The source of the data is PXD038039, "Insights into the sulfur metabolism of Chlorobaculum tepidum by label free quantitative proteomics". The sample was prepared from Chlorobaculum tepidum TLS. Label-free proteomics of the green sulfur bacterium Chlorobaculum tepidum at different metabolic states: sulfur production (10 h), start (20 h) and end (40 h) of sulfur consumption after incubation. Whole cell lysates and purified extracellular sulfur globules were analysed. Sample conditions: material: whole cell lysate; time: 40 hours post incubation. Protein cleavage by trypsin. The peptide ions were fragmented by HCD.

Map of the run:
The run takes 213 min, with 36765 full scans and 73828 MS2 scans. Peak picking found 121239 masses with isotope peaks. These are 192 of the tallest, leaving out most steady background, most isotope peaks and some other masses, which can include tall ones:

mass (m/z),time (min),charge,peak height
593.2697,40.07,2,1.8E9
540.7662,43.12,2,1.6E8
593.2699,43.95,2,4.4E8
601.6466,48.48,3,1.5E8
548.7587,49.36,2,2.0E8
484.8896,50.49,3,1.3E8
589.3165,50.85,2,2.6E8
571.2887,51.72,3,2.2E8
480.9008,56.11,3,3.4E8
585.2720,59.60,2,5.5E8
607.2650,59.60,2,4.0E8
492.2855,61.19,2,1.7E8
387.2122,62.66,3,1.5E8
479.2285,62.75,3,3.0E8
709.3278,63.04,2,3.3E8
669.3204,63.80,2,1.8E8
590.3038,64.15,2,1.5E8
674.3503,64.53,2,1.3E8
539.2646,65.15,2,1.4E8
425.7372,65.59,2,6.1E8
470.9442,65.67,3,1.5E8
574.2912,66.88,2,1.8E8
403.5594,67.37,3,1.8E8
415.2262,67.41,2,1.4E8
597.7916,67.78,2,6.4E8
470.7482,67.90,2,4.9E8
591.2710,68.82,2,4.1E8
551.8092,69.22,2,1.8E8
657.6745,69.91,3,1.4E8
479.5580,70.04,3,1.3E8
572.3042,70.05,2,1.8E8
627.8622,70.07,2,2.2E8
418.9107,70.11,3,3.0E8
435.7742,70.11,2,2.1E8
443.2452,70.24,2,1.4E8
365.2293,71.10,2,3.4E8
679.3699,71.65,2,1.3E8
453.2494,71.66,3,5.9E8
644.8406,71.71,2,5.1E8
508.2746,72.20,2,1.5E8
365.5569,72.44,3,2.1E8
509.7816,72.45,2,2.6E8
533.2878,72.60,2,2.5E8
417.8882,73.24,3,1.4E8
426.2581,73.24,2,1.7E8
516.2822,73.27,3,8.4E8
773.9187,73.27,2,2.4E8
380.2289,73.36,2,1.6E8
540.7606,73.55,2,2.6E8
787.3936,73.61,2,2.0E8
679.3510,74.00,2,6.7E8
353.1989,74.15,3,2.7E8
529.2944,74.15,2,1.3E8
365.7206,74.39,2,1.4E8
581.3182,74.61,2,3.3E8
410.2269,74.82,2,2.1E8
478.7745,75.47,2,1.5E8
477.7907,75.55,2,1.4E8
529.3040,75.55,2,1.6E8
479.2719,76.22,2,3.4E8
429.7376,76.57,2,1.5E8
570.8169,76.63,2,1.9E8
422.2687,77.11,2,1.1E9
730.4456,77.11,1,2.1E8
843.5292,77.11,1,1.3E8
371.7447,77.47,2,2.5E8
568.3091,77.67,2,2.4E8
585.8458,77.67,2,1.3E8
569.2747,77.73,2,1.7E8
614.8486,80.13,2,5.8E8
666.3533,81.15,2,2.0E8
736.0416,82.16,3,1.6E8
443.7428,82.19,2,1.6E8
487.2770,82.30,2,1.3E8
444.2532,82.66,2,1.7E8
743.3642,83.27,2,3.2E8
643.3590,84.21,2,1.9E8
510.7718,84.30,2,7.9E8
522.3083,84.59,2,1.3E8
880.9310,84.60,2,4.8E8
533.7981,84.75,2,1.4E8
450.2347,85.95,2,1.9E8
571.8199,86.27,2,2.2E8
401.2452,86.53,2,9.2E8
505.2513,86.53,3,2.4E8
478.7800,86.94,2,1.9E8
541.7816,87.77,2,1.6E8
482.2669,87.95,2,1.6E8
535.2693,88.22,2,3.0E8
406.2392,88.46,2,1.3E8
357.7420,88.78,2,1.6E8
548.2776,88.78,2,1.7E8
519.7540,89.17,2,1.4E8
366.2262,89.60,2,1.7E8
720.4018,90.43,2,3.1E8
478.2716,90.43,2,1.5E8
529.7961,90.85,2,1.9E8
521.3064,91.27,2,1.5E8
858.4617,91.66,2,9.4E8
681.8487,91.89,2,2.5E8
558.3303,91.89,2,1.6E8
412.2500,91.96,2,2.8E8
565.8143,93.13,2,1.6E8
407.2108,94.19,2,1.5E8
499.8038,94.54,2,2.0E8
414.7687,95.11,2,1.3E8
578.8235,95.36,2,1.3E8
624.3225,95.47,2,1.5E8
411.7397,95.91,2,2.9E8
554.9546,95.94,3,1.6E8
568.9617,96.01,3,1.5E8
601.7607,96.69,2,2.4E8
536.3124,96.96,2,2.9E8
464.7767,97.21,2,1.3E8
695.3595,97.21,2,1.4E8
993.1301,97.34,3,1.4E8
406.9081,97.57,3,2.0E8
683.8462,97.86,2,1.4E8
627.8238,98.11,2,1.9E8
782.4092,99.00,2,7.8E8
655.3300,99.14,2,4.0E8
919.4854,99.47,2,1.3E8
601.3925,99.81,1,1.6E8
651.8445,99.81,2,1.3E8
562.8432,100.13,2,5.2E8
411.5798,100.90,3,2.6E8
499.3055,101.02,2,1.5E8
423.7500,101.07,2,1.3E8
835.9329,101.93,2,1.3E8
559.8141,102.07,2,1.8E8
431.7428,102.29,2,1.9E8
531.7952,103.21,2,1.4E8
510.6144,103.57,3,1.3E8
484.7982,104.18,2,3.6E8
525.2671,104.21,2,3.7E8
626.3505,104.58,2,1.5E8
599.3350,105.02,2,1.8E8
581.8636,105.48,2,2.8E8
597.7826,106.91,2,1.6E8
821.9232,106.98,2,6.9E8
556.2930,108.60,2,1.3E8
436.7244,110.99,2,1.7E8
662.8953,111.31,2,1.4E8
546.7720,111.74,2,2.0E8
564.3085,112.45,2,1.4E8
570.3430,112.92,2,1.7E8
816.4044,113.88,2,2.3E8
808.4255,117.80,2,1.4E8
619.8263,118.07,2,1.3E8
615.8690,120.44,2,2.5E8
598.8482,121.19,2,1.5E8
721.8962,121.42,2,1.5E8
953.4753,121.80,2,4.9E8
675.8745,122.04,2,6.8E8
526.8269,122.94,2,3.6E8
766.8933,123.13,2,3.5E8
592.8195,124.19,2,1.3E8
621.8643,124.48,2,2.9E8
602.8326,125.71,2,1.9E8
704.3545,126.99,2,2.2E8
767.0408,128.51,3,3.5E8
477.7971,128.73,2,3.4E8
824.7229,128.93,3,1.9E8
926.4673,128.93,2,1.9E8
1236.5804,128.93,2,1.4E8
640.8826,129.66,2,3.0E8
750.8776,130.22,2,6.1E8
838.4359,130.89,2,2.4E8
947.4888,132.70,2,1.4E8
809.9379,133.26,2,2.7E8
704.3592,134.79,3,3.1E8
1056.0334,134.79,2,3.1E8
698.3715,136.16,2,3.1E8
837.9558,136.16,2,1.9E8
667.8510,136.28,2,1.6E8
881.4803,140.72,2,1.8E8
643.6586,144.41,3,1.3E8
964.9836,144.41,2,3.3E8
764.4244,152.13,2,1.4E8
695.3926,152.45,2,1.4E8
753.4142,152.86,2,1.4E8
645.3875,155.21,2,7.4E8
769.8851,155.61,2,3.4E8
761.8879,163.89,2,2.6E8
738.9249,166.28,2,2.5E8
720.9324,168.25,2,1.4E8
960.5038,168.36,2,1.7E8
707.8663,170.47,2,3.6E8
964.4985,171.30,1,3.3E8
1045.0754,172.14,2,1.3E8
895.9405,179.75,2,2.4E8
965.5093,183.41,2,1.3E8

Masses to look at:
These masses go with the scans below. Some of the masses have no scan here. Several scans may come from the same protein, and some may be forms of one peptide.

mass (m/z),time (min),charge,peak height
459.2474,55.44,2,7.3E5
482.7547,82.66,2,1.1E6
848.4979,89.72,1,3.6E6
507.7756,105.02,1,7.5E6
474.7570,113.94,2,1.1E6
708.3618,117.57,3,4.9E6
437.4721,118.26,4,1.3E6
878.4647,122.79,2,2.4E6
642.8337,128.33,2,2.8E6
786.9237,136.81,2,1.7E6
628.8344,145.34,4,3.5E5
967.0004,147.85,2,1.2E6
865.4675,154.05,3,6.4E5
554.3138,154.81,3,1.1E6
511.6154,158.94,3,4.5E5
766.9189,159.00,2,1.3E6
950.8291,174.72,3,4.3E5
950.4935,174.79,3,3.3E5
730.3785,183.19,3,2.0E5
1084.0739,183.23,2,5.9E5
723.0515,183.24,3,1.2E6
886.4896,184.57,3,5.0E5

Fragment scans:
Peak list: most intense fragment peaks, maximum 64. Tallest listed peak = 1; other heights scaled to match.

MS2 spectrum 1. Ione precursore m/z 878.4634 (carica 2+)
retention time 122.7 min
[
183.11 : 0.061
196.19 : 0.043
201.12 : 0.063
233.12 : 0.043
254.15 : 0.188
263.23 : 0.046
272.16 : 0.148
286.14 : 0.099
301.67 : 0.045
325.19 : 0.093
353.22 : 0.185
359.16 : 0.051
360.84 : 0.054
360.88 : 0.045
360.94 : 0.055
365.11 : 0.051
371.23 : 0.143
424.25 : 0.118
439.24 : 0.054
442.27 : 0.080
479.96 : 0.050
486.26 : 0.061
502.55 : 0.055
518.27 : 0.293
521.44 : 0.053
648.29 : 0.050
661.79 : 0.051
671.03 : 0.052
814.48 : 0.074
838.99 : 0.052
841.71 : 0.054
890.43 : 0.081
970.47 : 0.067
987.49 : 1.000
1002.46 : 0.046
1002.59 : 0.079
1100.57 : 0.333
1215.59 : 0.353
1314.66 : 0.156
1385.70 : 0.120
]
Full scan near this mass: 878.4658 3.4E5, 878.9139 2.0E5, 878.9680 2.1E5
Annotated peaks:
987.49	y10
1215.59	y12
1100.57	y11
518.27	y5
254.15	b3-H2O
353.22	b4-H2O
1314.66	y13
272.16	b3
371.23	b4
1385.70	y14
424.25	b5-H2O
286.14	internal AVD
890.43	y9
442.27	b5
970.47	y10-NH3
201.12	internal VT
183.11	internal VT-H2O
First choice: AVTVAVDIPSGLDATNGR (good, 90%)

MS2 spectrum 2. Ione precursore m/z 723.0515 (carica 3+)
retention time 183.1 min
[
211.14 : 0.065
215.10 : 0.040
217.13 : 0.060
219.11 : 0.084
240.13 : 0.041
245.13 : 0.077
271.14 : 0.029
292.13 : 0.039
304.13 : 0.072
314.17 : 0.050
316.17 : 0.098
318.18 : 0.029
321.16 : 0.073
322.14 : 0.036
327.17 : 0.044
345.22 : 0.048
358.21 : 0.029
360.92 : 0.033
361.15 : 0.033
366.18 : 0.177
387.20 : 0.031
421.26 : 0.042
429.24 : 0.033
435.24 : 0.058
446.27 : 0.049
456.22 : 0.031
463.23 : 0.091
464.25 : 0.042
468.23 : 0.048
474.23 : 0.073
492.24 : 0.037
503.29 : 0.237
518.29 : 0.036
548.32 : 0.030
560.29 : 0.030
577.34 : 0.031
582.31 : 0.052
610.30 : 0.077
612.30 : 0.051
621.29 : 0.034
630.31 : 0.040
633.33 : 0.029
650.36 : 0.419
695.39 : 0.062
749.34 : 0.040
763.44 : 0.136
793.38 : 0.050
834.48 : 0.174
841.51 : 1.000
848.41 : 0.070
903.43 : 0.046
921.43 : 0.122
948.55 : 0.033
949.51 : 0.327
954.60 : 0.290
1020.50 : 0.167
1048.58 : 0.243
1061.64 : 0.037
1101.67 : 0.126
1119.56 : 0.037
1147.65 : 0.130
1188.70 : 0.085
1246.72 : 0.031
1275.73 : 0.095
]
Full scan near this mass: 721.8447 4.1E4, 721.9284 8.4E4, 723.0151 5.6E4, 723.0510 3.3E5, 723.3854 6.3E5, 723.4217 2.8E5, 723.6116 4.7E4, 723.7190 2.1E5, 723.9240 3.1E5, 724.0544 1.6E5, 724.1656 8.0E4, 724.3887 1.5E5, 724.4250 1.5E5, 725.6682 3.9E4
Annotated peaks:
650.36	y6
949.51	y9
1048.58	y10
503.29	y5
834.48	y8
1020.50	b10
763.44	y7
1147.65	y11
921.43	b9
612.30	b7-H2O
793.38	b8
314.17	internal VVD
446.27	y4
345.22	y3
903.43	b9-H2O
630.31	b7
1119.56	b11
429.24	y4-NH3
1246.72	y12
633.33	y6-NH3
318.18	internal IFG
First choice: TAVGATEYQVVVDAIFGTGIR (firm, 99%)

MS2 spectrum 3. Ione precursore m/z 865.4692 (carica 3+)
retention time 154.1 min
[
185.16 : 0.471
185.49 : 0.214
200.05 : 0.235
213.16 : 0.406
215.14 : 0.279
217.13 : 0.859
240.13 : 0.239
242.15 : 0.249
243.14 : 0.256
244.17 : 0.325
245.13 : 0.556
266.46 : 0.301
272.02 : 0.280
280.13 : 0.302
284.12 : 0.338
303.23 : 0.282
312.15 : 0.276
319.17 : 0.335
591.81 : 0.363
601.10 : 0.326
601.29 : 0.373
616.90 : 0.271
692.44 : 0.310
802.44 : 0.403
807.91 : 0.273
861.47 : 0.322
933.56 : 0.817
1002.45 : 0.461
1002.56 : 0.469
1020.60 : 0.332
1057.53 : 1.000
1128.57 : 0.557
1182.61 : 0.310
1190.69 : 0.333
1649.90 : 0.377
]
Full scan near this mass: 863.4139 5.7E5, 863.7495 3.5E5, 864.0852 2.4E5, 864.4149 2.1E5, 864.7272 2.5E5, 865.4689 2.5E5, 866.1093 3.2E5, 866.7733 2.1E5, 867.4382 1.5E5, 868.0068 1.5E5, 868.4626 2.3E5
Annotated peaks:
933.56	y8
1002.56	y9-H2O
1649.90	y16
1190.69	y11
1020.60	y9
215.14	a2
243.14	b2
242.15	internal AGL
First choice: IEQFNTVLTGTEAGLSPQGHLLLR (tentative, 60%)

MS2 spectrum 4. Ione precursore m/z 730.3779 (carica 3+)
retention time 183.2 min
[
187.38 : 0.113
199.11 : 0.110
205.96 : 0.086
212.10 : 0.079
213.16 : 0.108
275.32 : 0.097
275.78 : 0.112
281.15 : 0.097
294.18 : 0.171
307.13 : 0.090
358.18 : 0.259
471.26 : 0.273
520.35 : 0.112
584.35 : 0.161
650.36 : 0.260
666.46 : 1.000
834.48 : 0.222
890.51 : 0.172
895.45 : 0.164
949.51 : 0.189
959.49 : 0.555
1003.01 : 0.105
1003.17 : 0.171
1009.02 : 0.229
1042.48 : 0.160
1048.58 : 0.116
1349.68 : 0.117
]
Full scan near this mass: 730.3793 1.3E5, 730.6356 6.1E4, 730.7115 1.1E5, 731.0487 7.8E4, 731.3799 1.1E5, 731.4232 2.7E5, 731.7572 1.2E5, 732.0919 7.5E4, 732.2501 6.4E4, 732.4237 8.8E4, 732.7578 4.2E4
Annotated peaks:
959.49	y18^2+
650.36	y6
1009.02	y19^2+
834.48	y8
949.51	y9
895.45	y16^2+
1042.48	b10
1048.58	y10
First choice: TAVGATEYQVVVDAIFGTGIR + a sodium ion in place of a proton (+21.982 Da) (site open) (tentative, 40%)

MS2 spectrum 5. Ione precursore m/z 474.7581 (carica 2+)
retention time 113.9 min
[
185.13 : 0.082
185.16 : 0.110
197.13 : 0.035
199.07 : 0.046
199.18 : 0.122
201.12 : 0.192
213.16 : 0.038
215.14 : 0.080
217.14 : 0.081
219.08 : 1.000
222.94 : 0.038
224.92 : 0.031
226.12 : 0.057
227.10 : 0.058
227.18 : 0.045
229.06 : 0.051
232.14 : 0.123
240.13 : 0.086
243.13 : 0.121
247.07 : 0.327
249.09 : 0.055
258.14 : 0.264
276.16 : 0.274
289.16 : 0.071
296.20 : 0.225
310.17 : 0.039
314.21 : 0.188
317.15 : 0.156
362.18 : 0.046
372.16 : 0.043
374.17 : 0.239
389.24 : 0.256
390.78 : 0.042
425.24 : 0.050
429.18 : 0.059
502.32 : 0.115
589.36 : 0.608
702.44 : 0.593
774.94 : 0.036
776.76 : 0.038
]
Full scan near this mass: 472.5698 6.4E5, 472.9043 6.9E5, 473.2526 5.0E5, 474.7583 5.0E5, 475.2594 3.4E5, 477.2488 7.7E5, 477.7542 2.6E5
Annotated peaks:
219.08	a2
589.36	y5
702.44	y6
247.07	b2
276.16	y2
258.14	y2-H2O
389.24	y3
296.20	internal ISI-H2O
201.12	internal IS
314.21	internal ISI
199.18	internal II-CO
243.13	internal IE
502.32	y4
215.14	internal IE-CO
429.18	b4-H2O
229.06	b2-H2O
227.18	internal II
First choice: DMISIIEK (firm, 99%)

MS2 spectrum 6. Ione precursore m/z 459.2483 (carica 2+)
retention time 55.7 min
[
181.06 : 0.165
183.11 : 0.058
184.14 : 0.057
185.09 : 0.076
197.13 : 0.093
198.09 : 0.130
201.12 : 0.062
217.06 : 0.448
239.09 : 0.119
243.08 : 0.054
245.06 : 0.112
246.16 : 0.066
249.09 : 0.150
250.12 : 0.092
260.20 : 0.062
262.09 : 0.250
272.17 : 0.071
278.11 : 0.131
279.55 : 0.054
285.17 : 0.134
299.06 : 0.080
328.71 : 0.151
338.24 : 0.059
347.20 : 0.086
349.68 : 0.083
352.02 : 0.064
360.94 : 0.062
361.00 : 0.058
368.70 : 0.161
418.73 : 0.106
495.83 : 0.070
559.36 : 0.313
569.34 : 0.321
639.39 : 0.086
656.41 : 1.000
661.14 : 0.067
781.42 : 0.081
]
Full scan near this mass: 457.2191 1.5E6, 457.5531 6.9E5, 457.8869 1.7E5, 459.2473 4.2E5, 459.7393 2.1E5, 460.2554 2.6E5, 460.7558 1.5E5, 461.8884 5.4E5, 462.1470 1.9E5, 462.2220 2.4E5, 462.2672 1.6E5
Annotated peaks:
656.41	y6
559.36	y5
262.09	b2
328.71	y6^2+
198.09	b2-CH4SO
245.06	b2-NH3
347.20	y3
639.39	y6-NH3
246.16	y2
First choice: M[Oxidation]NPVLTAR (firm, 99%)

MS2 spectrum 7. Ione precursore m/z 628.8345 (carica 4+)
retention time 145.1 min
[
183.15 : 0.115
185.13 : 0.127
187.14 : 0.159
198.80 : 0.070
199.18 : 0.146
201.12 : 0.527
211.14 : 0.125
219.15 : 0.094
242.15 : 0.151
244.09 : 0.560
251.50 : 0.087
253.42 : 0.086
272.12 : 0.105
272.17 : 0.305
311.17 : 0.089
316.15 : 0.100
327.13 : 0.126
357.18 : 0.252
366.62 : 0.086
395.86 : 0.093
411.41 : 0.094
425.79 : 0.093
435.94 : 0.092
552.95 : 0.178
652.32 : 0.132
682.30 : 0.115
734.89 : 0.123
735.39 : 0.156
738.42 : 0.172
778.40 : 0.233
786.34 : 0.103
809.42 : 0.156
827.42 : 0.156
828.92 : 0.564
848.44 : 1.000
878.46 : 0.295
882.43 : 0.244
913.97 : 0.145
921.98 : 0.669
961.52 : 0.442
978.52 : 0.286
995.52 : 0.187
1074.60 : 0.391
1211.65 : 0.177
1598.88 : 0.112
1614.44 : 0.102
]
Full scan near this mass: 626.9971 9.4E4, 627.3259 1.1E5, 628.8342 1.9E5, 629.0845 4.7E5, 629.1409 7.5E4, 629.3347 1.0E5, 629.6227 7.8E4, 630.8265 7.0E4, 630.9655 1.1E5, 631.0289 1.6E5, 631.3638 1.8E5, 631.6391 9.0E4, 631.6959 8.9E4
Annotated peaks:
848.44	y7
921.98	y17^2+
828.92	y15^2+
244.09	internal DGA
201.12	b2
961.52	y8
1074.60	y9
272.17	y2
878.46	y16^2+
978.52	y18^2+
357.18	internal DGAL
778.40	y14^2+
552.95	y15^3+
1211.65	y10
735.39	y13^2+ isotope
242.15	internal GAL
652.32	y5
185.13	internal AL
211.14	internal LP
734.89	y13^2+
183.15	internal LP-CO
272.12	internal VDG
316.15	b3
311.17	internal PVN
First choice: TVDGALLSVTSGEAHLLPVNHEPR (firm, 99%)

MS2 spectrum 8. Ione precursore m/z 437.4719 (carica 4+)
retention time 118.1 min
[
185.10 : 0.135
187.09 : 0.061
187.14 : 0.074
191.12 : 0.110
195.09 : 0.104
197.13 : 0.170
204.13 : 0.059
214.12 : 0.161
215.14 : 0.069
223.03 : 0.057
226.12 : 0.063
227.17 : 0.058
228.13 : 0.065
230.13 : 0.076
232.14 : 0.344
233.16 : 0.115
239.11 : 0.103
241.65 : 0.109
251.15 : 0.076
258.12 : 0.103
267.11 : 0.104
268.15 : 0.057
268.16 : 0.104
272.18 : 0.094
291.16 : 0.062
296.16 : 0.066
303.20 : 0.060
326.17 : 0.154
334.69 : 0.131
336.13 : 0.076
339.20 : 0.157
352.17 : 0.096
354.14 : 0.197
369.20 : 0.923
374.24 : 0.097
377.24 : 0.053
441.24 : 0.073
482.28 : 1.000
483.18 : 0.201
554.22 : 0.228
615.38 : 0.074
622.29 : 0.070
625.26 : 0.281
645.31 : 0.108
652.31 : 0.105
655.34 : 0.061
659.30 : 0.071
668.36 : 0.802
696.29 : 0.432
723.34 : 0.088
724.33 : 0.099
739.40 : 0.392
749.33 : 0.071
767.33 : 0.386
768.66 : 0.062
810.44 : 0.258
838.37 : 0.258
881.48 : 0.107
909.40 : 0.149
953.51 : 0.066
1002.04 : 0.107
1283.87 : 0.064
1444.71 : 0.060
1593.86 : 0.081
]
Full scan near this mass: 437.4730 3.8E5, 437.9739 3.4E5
Annotated peaks:
482.28	y4
369.20	y3
668.36	y5
739.40	y6
232.14	y2
810.44	y7
483.18	internal DTHE
354.14	internal DTH
214.12	internal AAA
326.17	y5-NH3^2+
185.10	y3^2+
334.69	y5^2+
241.65	y4^2+
881.48	y8
195.09	internal HG
267.11	internal HE
258.12	internal AW
239.11	internal TH
724.33	b7
352.17	y3-NH3
230.13	internal AW-CO
251.15	internal LH
336.13	internal DTH-H2O
441.24	y8^2+
1444.71	y14-NH3
First choice: GLDTHEAAAAAAWLHGR (firm, 99%)

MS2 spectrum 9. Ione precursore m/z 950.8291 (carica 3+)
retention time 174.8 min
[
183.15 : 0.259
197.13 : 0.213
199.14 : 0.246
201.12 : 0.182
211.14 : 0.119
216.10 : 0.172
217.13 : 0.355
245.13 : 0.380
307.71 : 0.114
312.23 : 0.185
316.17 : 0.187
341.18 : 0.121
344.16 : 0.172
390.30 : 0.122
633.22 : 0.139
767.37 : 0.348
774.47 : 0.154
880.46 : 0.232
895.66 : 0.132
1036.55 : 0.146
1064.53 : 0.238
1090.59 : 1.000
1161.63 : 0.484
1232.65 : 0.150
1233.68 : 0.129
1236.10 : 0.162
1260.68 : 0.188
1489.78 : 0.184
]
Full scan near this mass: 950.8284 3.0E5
Annotated peaks:
1090.59	y10
1161.63	y11
767.37	y7
1064.53	b10
880.46	y8
341.18	internal GSPV
First choice: GYRLESLTGSPVAEEVAPLLATESFGR at M+1 (tentative, 60%)

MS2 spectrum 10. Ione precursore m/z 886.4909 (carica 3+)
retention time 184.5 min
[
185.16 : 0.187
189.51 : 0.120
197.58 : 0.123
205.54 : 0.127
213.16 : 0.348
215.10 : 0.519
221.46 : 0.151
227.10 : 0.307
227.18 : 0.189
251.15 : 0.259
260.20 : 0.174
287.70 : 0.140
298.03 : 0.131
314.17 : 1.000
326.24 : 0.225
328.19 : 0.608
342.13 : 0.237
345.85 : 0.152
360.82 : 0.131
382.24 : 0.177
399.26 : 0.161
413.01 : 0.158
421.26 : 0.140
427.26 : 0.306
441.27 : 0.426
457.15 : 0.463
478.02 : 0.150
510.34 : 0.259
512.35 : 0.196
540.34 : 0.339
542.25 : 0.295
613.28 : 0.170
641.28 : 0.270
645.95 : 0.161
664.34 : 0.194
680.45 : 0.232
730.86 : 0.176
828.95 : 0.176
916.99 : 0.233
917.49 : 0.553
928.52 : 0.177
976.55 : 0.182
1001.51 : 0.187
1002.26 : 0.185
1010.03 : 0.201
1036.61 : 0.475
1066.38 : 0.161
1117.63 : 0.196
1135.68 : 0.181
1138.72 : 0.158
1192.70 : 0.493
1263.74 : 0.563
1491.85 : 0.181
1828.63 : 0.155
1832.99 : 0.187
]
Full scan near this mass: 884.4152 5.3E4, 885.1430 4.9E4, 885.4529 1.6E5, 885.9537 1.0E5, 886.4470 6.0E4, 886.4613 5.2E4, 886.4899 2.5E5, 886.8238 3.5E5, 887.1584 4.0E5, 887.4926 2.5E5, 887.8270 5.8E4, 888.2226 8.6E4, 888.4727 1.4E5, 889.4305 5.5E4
Annotated peaks:
314.17	b3
328.19	internal DVL
1263.74	y12
215.10	b2
1192.70	y11
1036.61	y9
457.15	internal PEDD
441.27	internal DVLL
540.34	b5
427.26	b4
641.28	internal PEDDLA
510.34	y4
342.13	internal PED
916.99	y17^2+
680.45	y6
326.24	internal VLL
1010.03	y18^2+
512.35	a5
1832.99	y17
1001.51	y18-NH3^2+
1135.68	y10
1491.85	y14
260.20	y2
421.26	internal GLHI
First choice: VDVLLVWPEDDLAGVNLEGLHILK (firm, 99%)

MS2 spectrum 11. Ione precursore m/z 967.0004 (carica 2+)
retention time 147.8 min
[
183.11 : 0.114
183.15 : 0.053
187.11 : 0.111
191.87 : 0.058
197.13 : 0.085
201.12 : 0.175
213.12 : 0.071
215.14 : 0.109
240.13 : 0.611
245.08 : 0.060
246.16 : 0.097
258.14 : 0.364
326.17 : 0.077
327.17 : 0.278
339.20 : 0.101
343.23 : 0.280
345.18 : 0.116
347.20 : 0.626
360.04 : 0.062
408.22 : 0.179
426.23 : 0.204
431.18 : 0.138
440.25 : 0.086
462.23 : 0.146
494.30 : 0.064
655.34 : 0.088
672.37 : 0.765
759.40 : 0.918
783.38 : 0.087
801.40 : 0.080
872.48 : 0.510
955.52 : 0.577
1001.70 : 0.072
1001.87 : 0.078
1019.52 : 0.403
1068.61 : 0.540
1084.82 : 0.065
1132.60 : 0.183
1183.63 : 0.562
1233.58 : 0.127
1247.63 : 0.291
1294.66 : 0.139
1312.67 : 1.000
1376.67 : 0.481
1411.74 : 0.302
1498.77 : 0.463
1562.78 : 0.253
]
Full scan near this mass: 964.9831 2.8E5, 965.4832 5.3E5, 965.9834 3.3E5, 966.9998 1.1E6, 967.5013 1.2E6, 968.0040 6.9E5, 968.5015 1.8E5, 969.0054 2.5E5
Annotated peaks:
1312.67	y12-CH4SO
759.40	y7
672.37	y6
347.20	y3
240.13	b3-H2O
955.52	y9-CH4SO
1183.63	y11-CH4SO
1068.61	y10-CH4SO
872.48	y8
1376.67	y12
1498.77	y14-CH4SO
1019.52	y9
258.14	b3
1411.74	y13-CH4SO
1247.63	y11
1562.78	y14
1132.60	y10
201.12	b2
462.23	y4
431.18	internal SVED
345.18	internal SGLS
183.11	b2-H2O
187.11	internal SV
246.16	y2
655.34	y6-NH3
783.38	b8-H2O
440.25	b5-H2O
801.40	b8
326.17	internal PID
245.08	internal ED
First choice: LSGLSVEDIM[Oxidation]LSPIDTAR (firm, 99%)

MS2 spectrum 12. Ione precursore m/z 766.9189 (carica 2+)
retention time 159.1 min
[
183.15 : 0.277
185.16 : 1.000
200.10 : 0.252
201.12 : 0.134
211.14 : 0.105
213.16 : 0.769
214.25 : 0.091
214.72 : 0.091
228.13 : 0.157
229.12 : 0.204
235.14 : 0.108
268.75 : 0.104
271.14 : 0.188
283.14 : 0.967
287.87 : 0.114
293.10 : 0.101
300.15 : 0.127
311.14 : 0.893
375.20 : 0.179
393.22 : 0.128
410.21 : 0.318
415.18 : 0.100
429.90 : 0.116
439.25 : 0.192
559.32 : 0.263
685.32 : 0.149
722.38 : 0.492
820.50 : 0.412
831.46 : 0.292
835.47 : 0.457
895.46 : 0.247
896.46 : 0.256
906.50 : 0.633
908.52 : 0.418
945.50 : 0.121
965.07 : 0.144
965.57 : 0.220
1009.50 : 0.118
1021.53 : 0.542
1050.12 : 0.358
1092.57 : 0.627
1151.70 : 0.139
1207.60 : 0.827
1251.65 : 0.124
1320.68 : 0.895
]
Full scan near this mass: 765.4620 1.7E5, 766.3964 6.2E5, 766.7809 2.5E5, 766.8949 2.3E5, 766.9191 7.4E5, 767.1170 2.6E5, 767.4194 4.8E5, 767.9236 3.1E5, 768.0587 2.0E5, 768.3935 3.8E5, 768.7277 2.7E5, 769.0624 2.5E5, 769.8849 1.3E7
Annotated peaks:
185.16	a2
1320.68	y12
1207.60	y11
213.16	b2
906.50	y8
1092.57	y10
1021.53	y9
722.38	y6
835.47	y7
559.32	y5
229.12	internal LD
375.20	y3
201.12	internal LD-CO
300.15	internal LDA
415.18	internal LDAD
First choice: LVLDADALYAIAER (firm, 99%)
Another precursor seems to contribute: FYVLNPIIDYM[Oxidation]K, 2+, precursor 766.40. Ions: b2 311.14, b3 410.21, y5 685.32, y7 895.46, y8 1009.50

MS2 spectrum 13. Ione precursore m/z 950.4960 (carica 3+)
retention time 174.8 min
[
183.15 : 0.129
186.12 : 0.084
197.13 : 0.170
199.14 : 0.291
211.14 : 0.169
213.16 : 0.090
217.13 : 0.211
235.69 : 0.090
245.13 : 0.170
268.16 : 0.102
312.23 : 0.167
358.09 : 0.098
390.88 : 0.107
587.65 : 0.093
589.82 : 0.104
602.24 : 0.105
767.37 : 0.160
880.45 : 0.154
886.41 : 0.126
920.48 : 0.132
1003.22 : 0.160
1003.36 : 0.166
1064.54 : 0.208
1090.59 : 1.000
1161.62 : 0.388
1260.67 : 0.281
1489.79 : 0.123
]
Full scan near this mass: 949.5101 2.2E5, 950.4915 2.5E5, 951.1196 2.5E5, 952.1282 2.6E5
Annotated peaks:
1090.59	y10
1161.62	y11
1064.54	b10
197.13	internal PV
211.14	internal PL
767.37	y7
880.45	y8
920.48	b8
183.15	internal PL-CO
268.16	internal PVA
First choice: GYRLESLTGSPVAEEVAPLLATESFGR (good, 90%)

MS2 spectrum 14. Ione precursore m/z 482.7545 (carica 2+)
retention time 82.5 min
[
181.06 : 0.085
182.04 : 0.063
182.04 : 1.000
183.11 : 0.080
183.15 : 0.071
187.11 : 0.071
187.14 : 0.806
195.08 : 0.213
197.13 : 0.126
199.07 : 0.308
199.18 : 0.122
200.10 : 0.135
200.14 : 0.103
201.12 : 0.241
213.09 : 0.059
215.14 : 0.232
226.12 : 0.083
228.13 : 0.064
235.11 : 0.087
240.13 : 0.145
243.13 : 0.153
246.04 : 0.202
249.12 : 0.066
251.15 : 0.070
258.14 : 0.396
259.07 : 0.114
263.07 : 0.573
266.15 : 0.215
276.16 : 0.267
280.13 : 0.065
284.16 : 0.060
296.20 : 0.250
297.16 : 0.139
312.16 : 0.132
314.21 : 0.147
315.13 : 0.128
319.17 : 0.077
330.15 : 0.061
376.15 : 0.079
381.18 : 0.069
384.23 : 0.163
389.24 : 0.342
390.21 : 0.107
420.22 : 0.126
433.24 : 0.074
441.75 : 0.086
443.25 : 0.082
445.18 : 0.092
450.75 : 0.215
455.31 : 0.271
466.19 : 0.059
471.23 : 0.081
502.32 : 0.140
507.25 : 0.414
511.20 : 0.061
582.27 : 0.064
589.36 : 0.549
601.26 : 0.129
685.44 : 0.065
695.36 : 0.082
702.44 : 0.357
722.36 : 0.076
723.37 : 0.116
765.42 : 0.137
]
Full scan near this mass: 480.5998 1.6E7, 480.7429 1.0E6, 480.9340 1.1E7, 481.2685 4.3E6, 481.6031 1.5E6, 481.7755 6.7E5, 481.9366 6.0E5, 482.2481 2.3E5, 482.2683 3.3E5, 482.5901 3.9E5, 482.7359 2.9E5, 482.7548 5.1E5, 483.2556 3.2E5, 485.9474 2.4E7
Against scan 5, the neutral mass is about 15.99 Da heavier. Recurring here: scan 5's y2, y3, y4, y5 and y6. Moved by the same mass: scan 5's b2 to 263.07.
Annotated peaks:
263.07	b2
589.36	y5
258.14	y2-H2O
702.44	y6
389.24	y3
199.07	b2-CH4SO
276.16	y2
296.20	internal ISI-H2O
450.75	precursor-CH4SO^2+
314.21	internal ISI
502.32	y4
312.16	b3-CH4SO
445.18	b4-H2O
443.25	internal SIIE
376.15	b3
First choice: DM[Oxidation]ISIIEK (firm, 99%)

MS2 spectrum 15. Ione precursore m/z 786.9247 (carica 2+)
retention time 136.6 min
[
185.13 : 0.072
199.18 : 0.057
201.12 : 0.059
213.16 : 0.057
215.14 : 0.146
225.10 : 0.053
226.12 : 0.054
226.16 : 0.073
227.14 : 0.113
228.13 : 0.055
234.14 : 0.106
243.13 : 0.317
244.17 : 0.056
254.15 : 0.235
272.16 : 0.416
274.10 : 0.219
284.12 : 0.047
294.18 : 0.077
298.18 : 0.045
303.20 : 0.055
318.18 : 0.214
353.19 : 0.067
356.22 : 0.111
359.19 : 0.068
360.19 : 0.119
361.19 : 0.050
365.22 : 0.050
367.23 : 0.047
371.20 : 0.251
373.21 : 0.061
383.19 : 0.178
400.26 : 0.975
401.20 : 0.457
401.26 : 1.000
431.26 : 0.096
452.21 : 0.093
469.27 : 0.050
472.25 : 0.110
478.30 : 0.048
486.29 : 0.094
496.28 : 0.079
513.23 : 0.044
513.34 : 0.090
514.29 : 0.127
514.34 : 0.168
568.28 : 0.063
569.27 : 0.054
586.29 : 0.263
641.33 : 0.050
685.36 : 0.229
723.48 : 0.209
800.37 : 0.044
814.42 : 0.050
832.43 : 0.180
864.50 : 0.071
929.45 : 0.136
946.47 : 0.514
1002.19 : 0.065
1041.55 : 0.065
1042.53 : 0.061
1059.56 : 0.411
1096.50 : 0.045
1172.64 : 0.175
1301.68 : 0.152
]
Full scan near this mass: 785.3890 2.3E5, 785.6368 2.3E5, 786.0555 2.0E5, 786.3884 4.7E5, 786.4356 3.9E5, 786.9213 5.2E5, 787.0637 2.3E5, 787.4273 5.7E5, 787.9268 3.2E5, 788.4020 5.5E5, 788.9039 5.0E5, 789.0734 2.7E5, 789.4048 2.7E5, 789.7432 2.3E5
Annotated peaks:
946.47	y8
401.20	b4
272.16	b3
1059.56	y9
243.13	internal IE
586.29	y5
371.20	y3
254.15	b3-H2O
685.36	y6
832.43	y7
383.19	b4-H2O
1172.64	y10
1301.68	y11
215.14	internal IE-CO
929.45	y8-NH3
514.29	b5
356.22	internal IEL
472.25	y4
234.14	y2
486.29	a5
496.28	b5-H2O
185.13	internal AI
353.19	y3-H2O
1041.55	y9-H2O
568.28	y5-H2O
1042.53	y9-NH3
373.21	a4
244.17	a3
228.13	internal IN
569.27	y5-NH3
225.10	internal HS
814.42	y7-H2O
361.19	internal NFV
First choice: SAIELINFVNTHSK (firm, 99%)

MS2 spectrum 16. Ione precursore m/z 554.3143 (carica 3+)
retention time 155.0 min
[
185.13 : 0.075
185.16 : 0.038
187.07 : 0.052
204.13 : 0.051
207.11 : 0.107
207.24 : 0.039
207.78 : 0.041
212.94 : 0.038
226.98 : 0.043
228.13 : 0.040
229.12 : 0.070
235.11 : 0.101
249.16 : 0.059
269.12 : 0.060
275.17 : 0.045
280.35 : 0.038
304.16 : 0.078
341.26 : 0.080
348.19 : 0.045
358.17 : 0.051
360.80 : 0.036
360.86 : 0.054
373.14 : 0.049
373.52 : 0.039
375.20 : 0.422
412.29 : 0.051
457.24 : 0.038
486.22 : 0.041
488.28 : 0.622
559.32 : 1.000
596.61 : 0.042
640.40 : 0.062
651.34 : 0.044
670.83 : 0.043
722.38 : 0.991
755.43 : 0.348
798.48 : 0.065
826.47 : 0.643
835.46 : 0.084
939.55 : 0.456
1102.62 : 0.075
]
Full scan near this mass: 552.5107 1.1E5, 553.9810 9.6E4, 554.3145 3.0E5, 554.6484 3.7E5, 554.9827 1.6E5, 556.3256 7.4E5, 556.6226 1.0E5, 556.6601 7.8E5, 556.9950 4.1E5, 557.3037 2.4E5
Compared with scan 12, this peptide measures about 128.10 Da heavier. Recurring here: that scan's y3, y5 and y6. Shifted by that mass: scan 12's b2 to 341.26 (b3 here).
Annotated peaks:
559.32	y5
722.38	y6
826.47	b8
488.28	y4
939.55	b9
375.20	y3
755.43	b7
207.11	internal YA-CO
235.11	internal YA
341.26	b3
304.16	y2
185.13	internal AL
1102.62	b10
229.12	internal LD
640.40	b6
187.07	internal DA
358.17	y3-NH3
373.14	internal DADA
348.19	internal ALY
First choice: KLVLDADALYAIAER (firm, 99%)

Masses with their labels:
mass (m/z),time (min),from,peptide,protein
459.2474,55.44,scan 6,M[Oxidation]NPVLTAR,nnrE
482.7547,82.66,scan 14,DM[Oxidation]ISIIEK,nnrE
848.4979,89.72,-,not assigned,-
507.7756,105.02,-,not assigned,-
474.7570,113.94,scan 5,DMISIIEK,nnrE
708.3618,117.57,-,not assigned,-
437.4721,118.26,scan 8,GLDTHEAAAAAAWLHGR,nnrE
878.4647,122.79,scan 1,AVTVAVDIPSGLDATNGR,nnrE
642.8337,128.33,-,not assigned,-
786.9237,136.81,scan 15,SAIELINFVNTHSK,nnrE
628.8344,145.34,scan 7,TVDGALLSVTSGEAHLLPVNHEPR,birA
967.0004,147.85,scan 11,LSGLSVEDIM[Oxidation]LSPIDTAR,nnrE
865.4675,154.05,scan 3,IEQFNTVLTGTEAGLSPQGHLLLR (uncertain),"birA, if the peptide is right"
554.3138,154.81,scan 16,KLVLDADALYAIAER,nnrE
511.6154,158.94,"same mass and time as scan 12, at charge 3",LVLDADALYAIAER,nnrE
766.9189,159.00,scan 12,LVLDADALYAIAER,nnrE
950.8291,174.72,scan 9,GYRLESLTGSPVAEEVAPLLATESFGR at M+1 (uncertain),"birA, if the peptide is right"
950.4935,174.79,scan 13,GYRLESLTGSPVAEEVAPLLATESFGR,birA
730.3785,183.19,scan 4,"TAVGATEYQVVVDAIFGTGIR and a sodium ion in place of a proton (+21.982 Da), position not fixed by the fragments (only a guess)","nnrE, if the peptide is right"
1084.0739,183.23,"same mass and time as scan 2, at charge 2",TAVGATEYQVVVDAIFGTGIR,nnrE
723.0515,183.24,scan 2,TAVGATEYQVVVDAIFGTGIR,nnrE
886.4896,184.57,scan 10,VDVLLVWPEDDLAGVNLEGLHILK,nnrE

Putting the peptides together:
- Scans 1, 2, 5, 6, 8, 10, 11, 12, 14, 15 and 16: 10 peptides of Bifunctional NAD(P)H-hydrate repair enzyme (nnrE, Q8KD16). These scans cover residues 1-8, 82-105, 125-145, 159-190, 324-331, 367-381, 405-422 and 478-494 of its 527 residues. Scan 4 may belong here too.
- Scans 7 and 13: 2 peptides of Bifunctional ligase/repressor BirA (birA, Q8KGB5). These scans cover residues 56-82 and 308-331 of its 333 residues. Scans 3 and 9 may belong here too.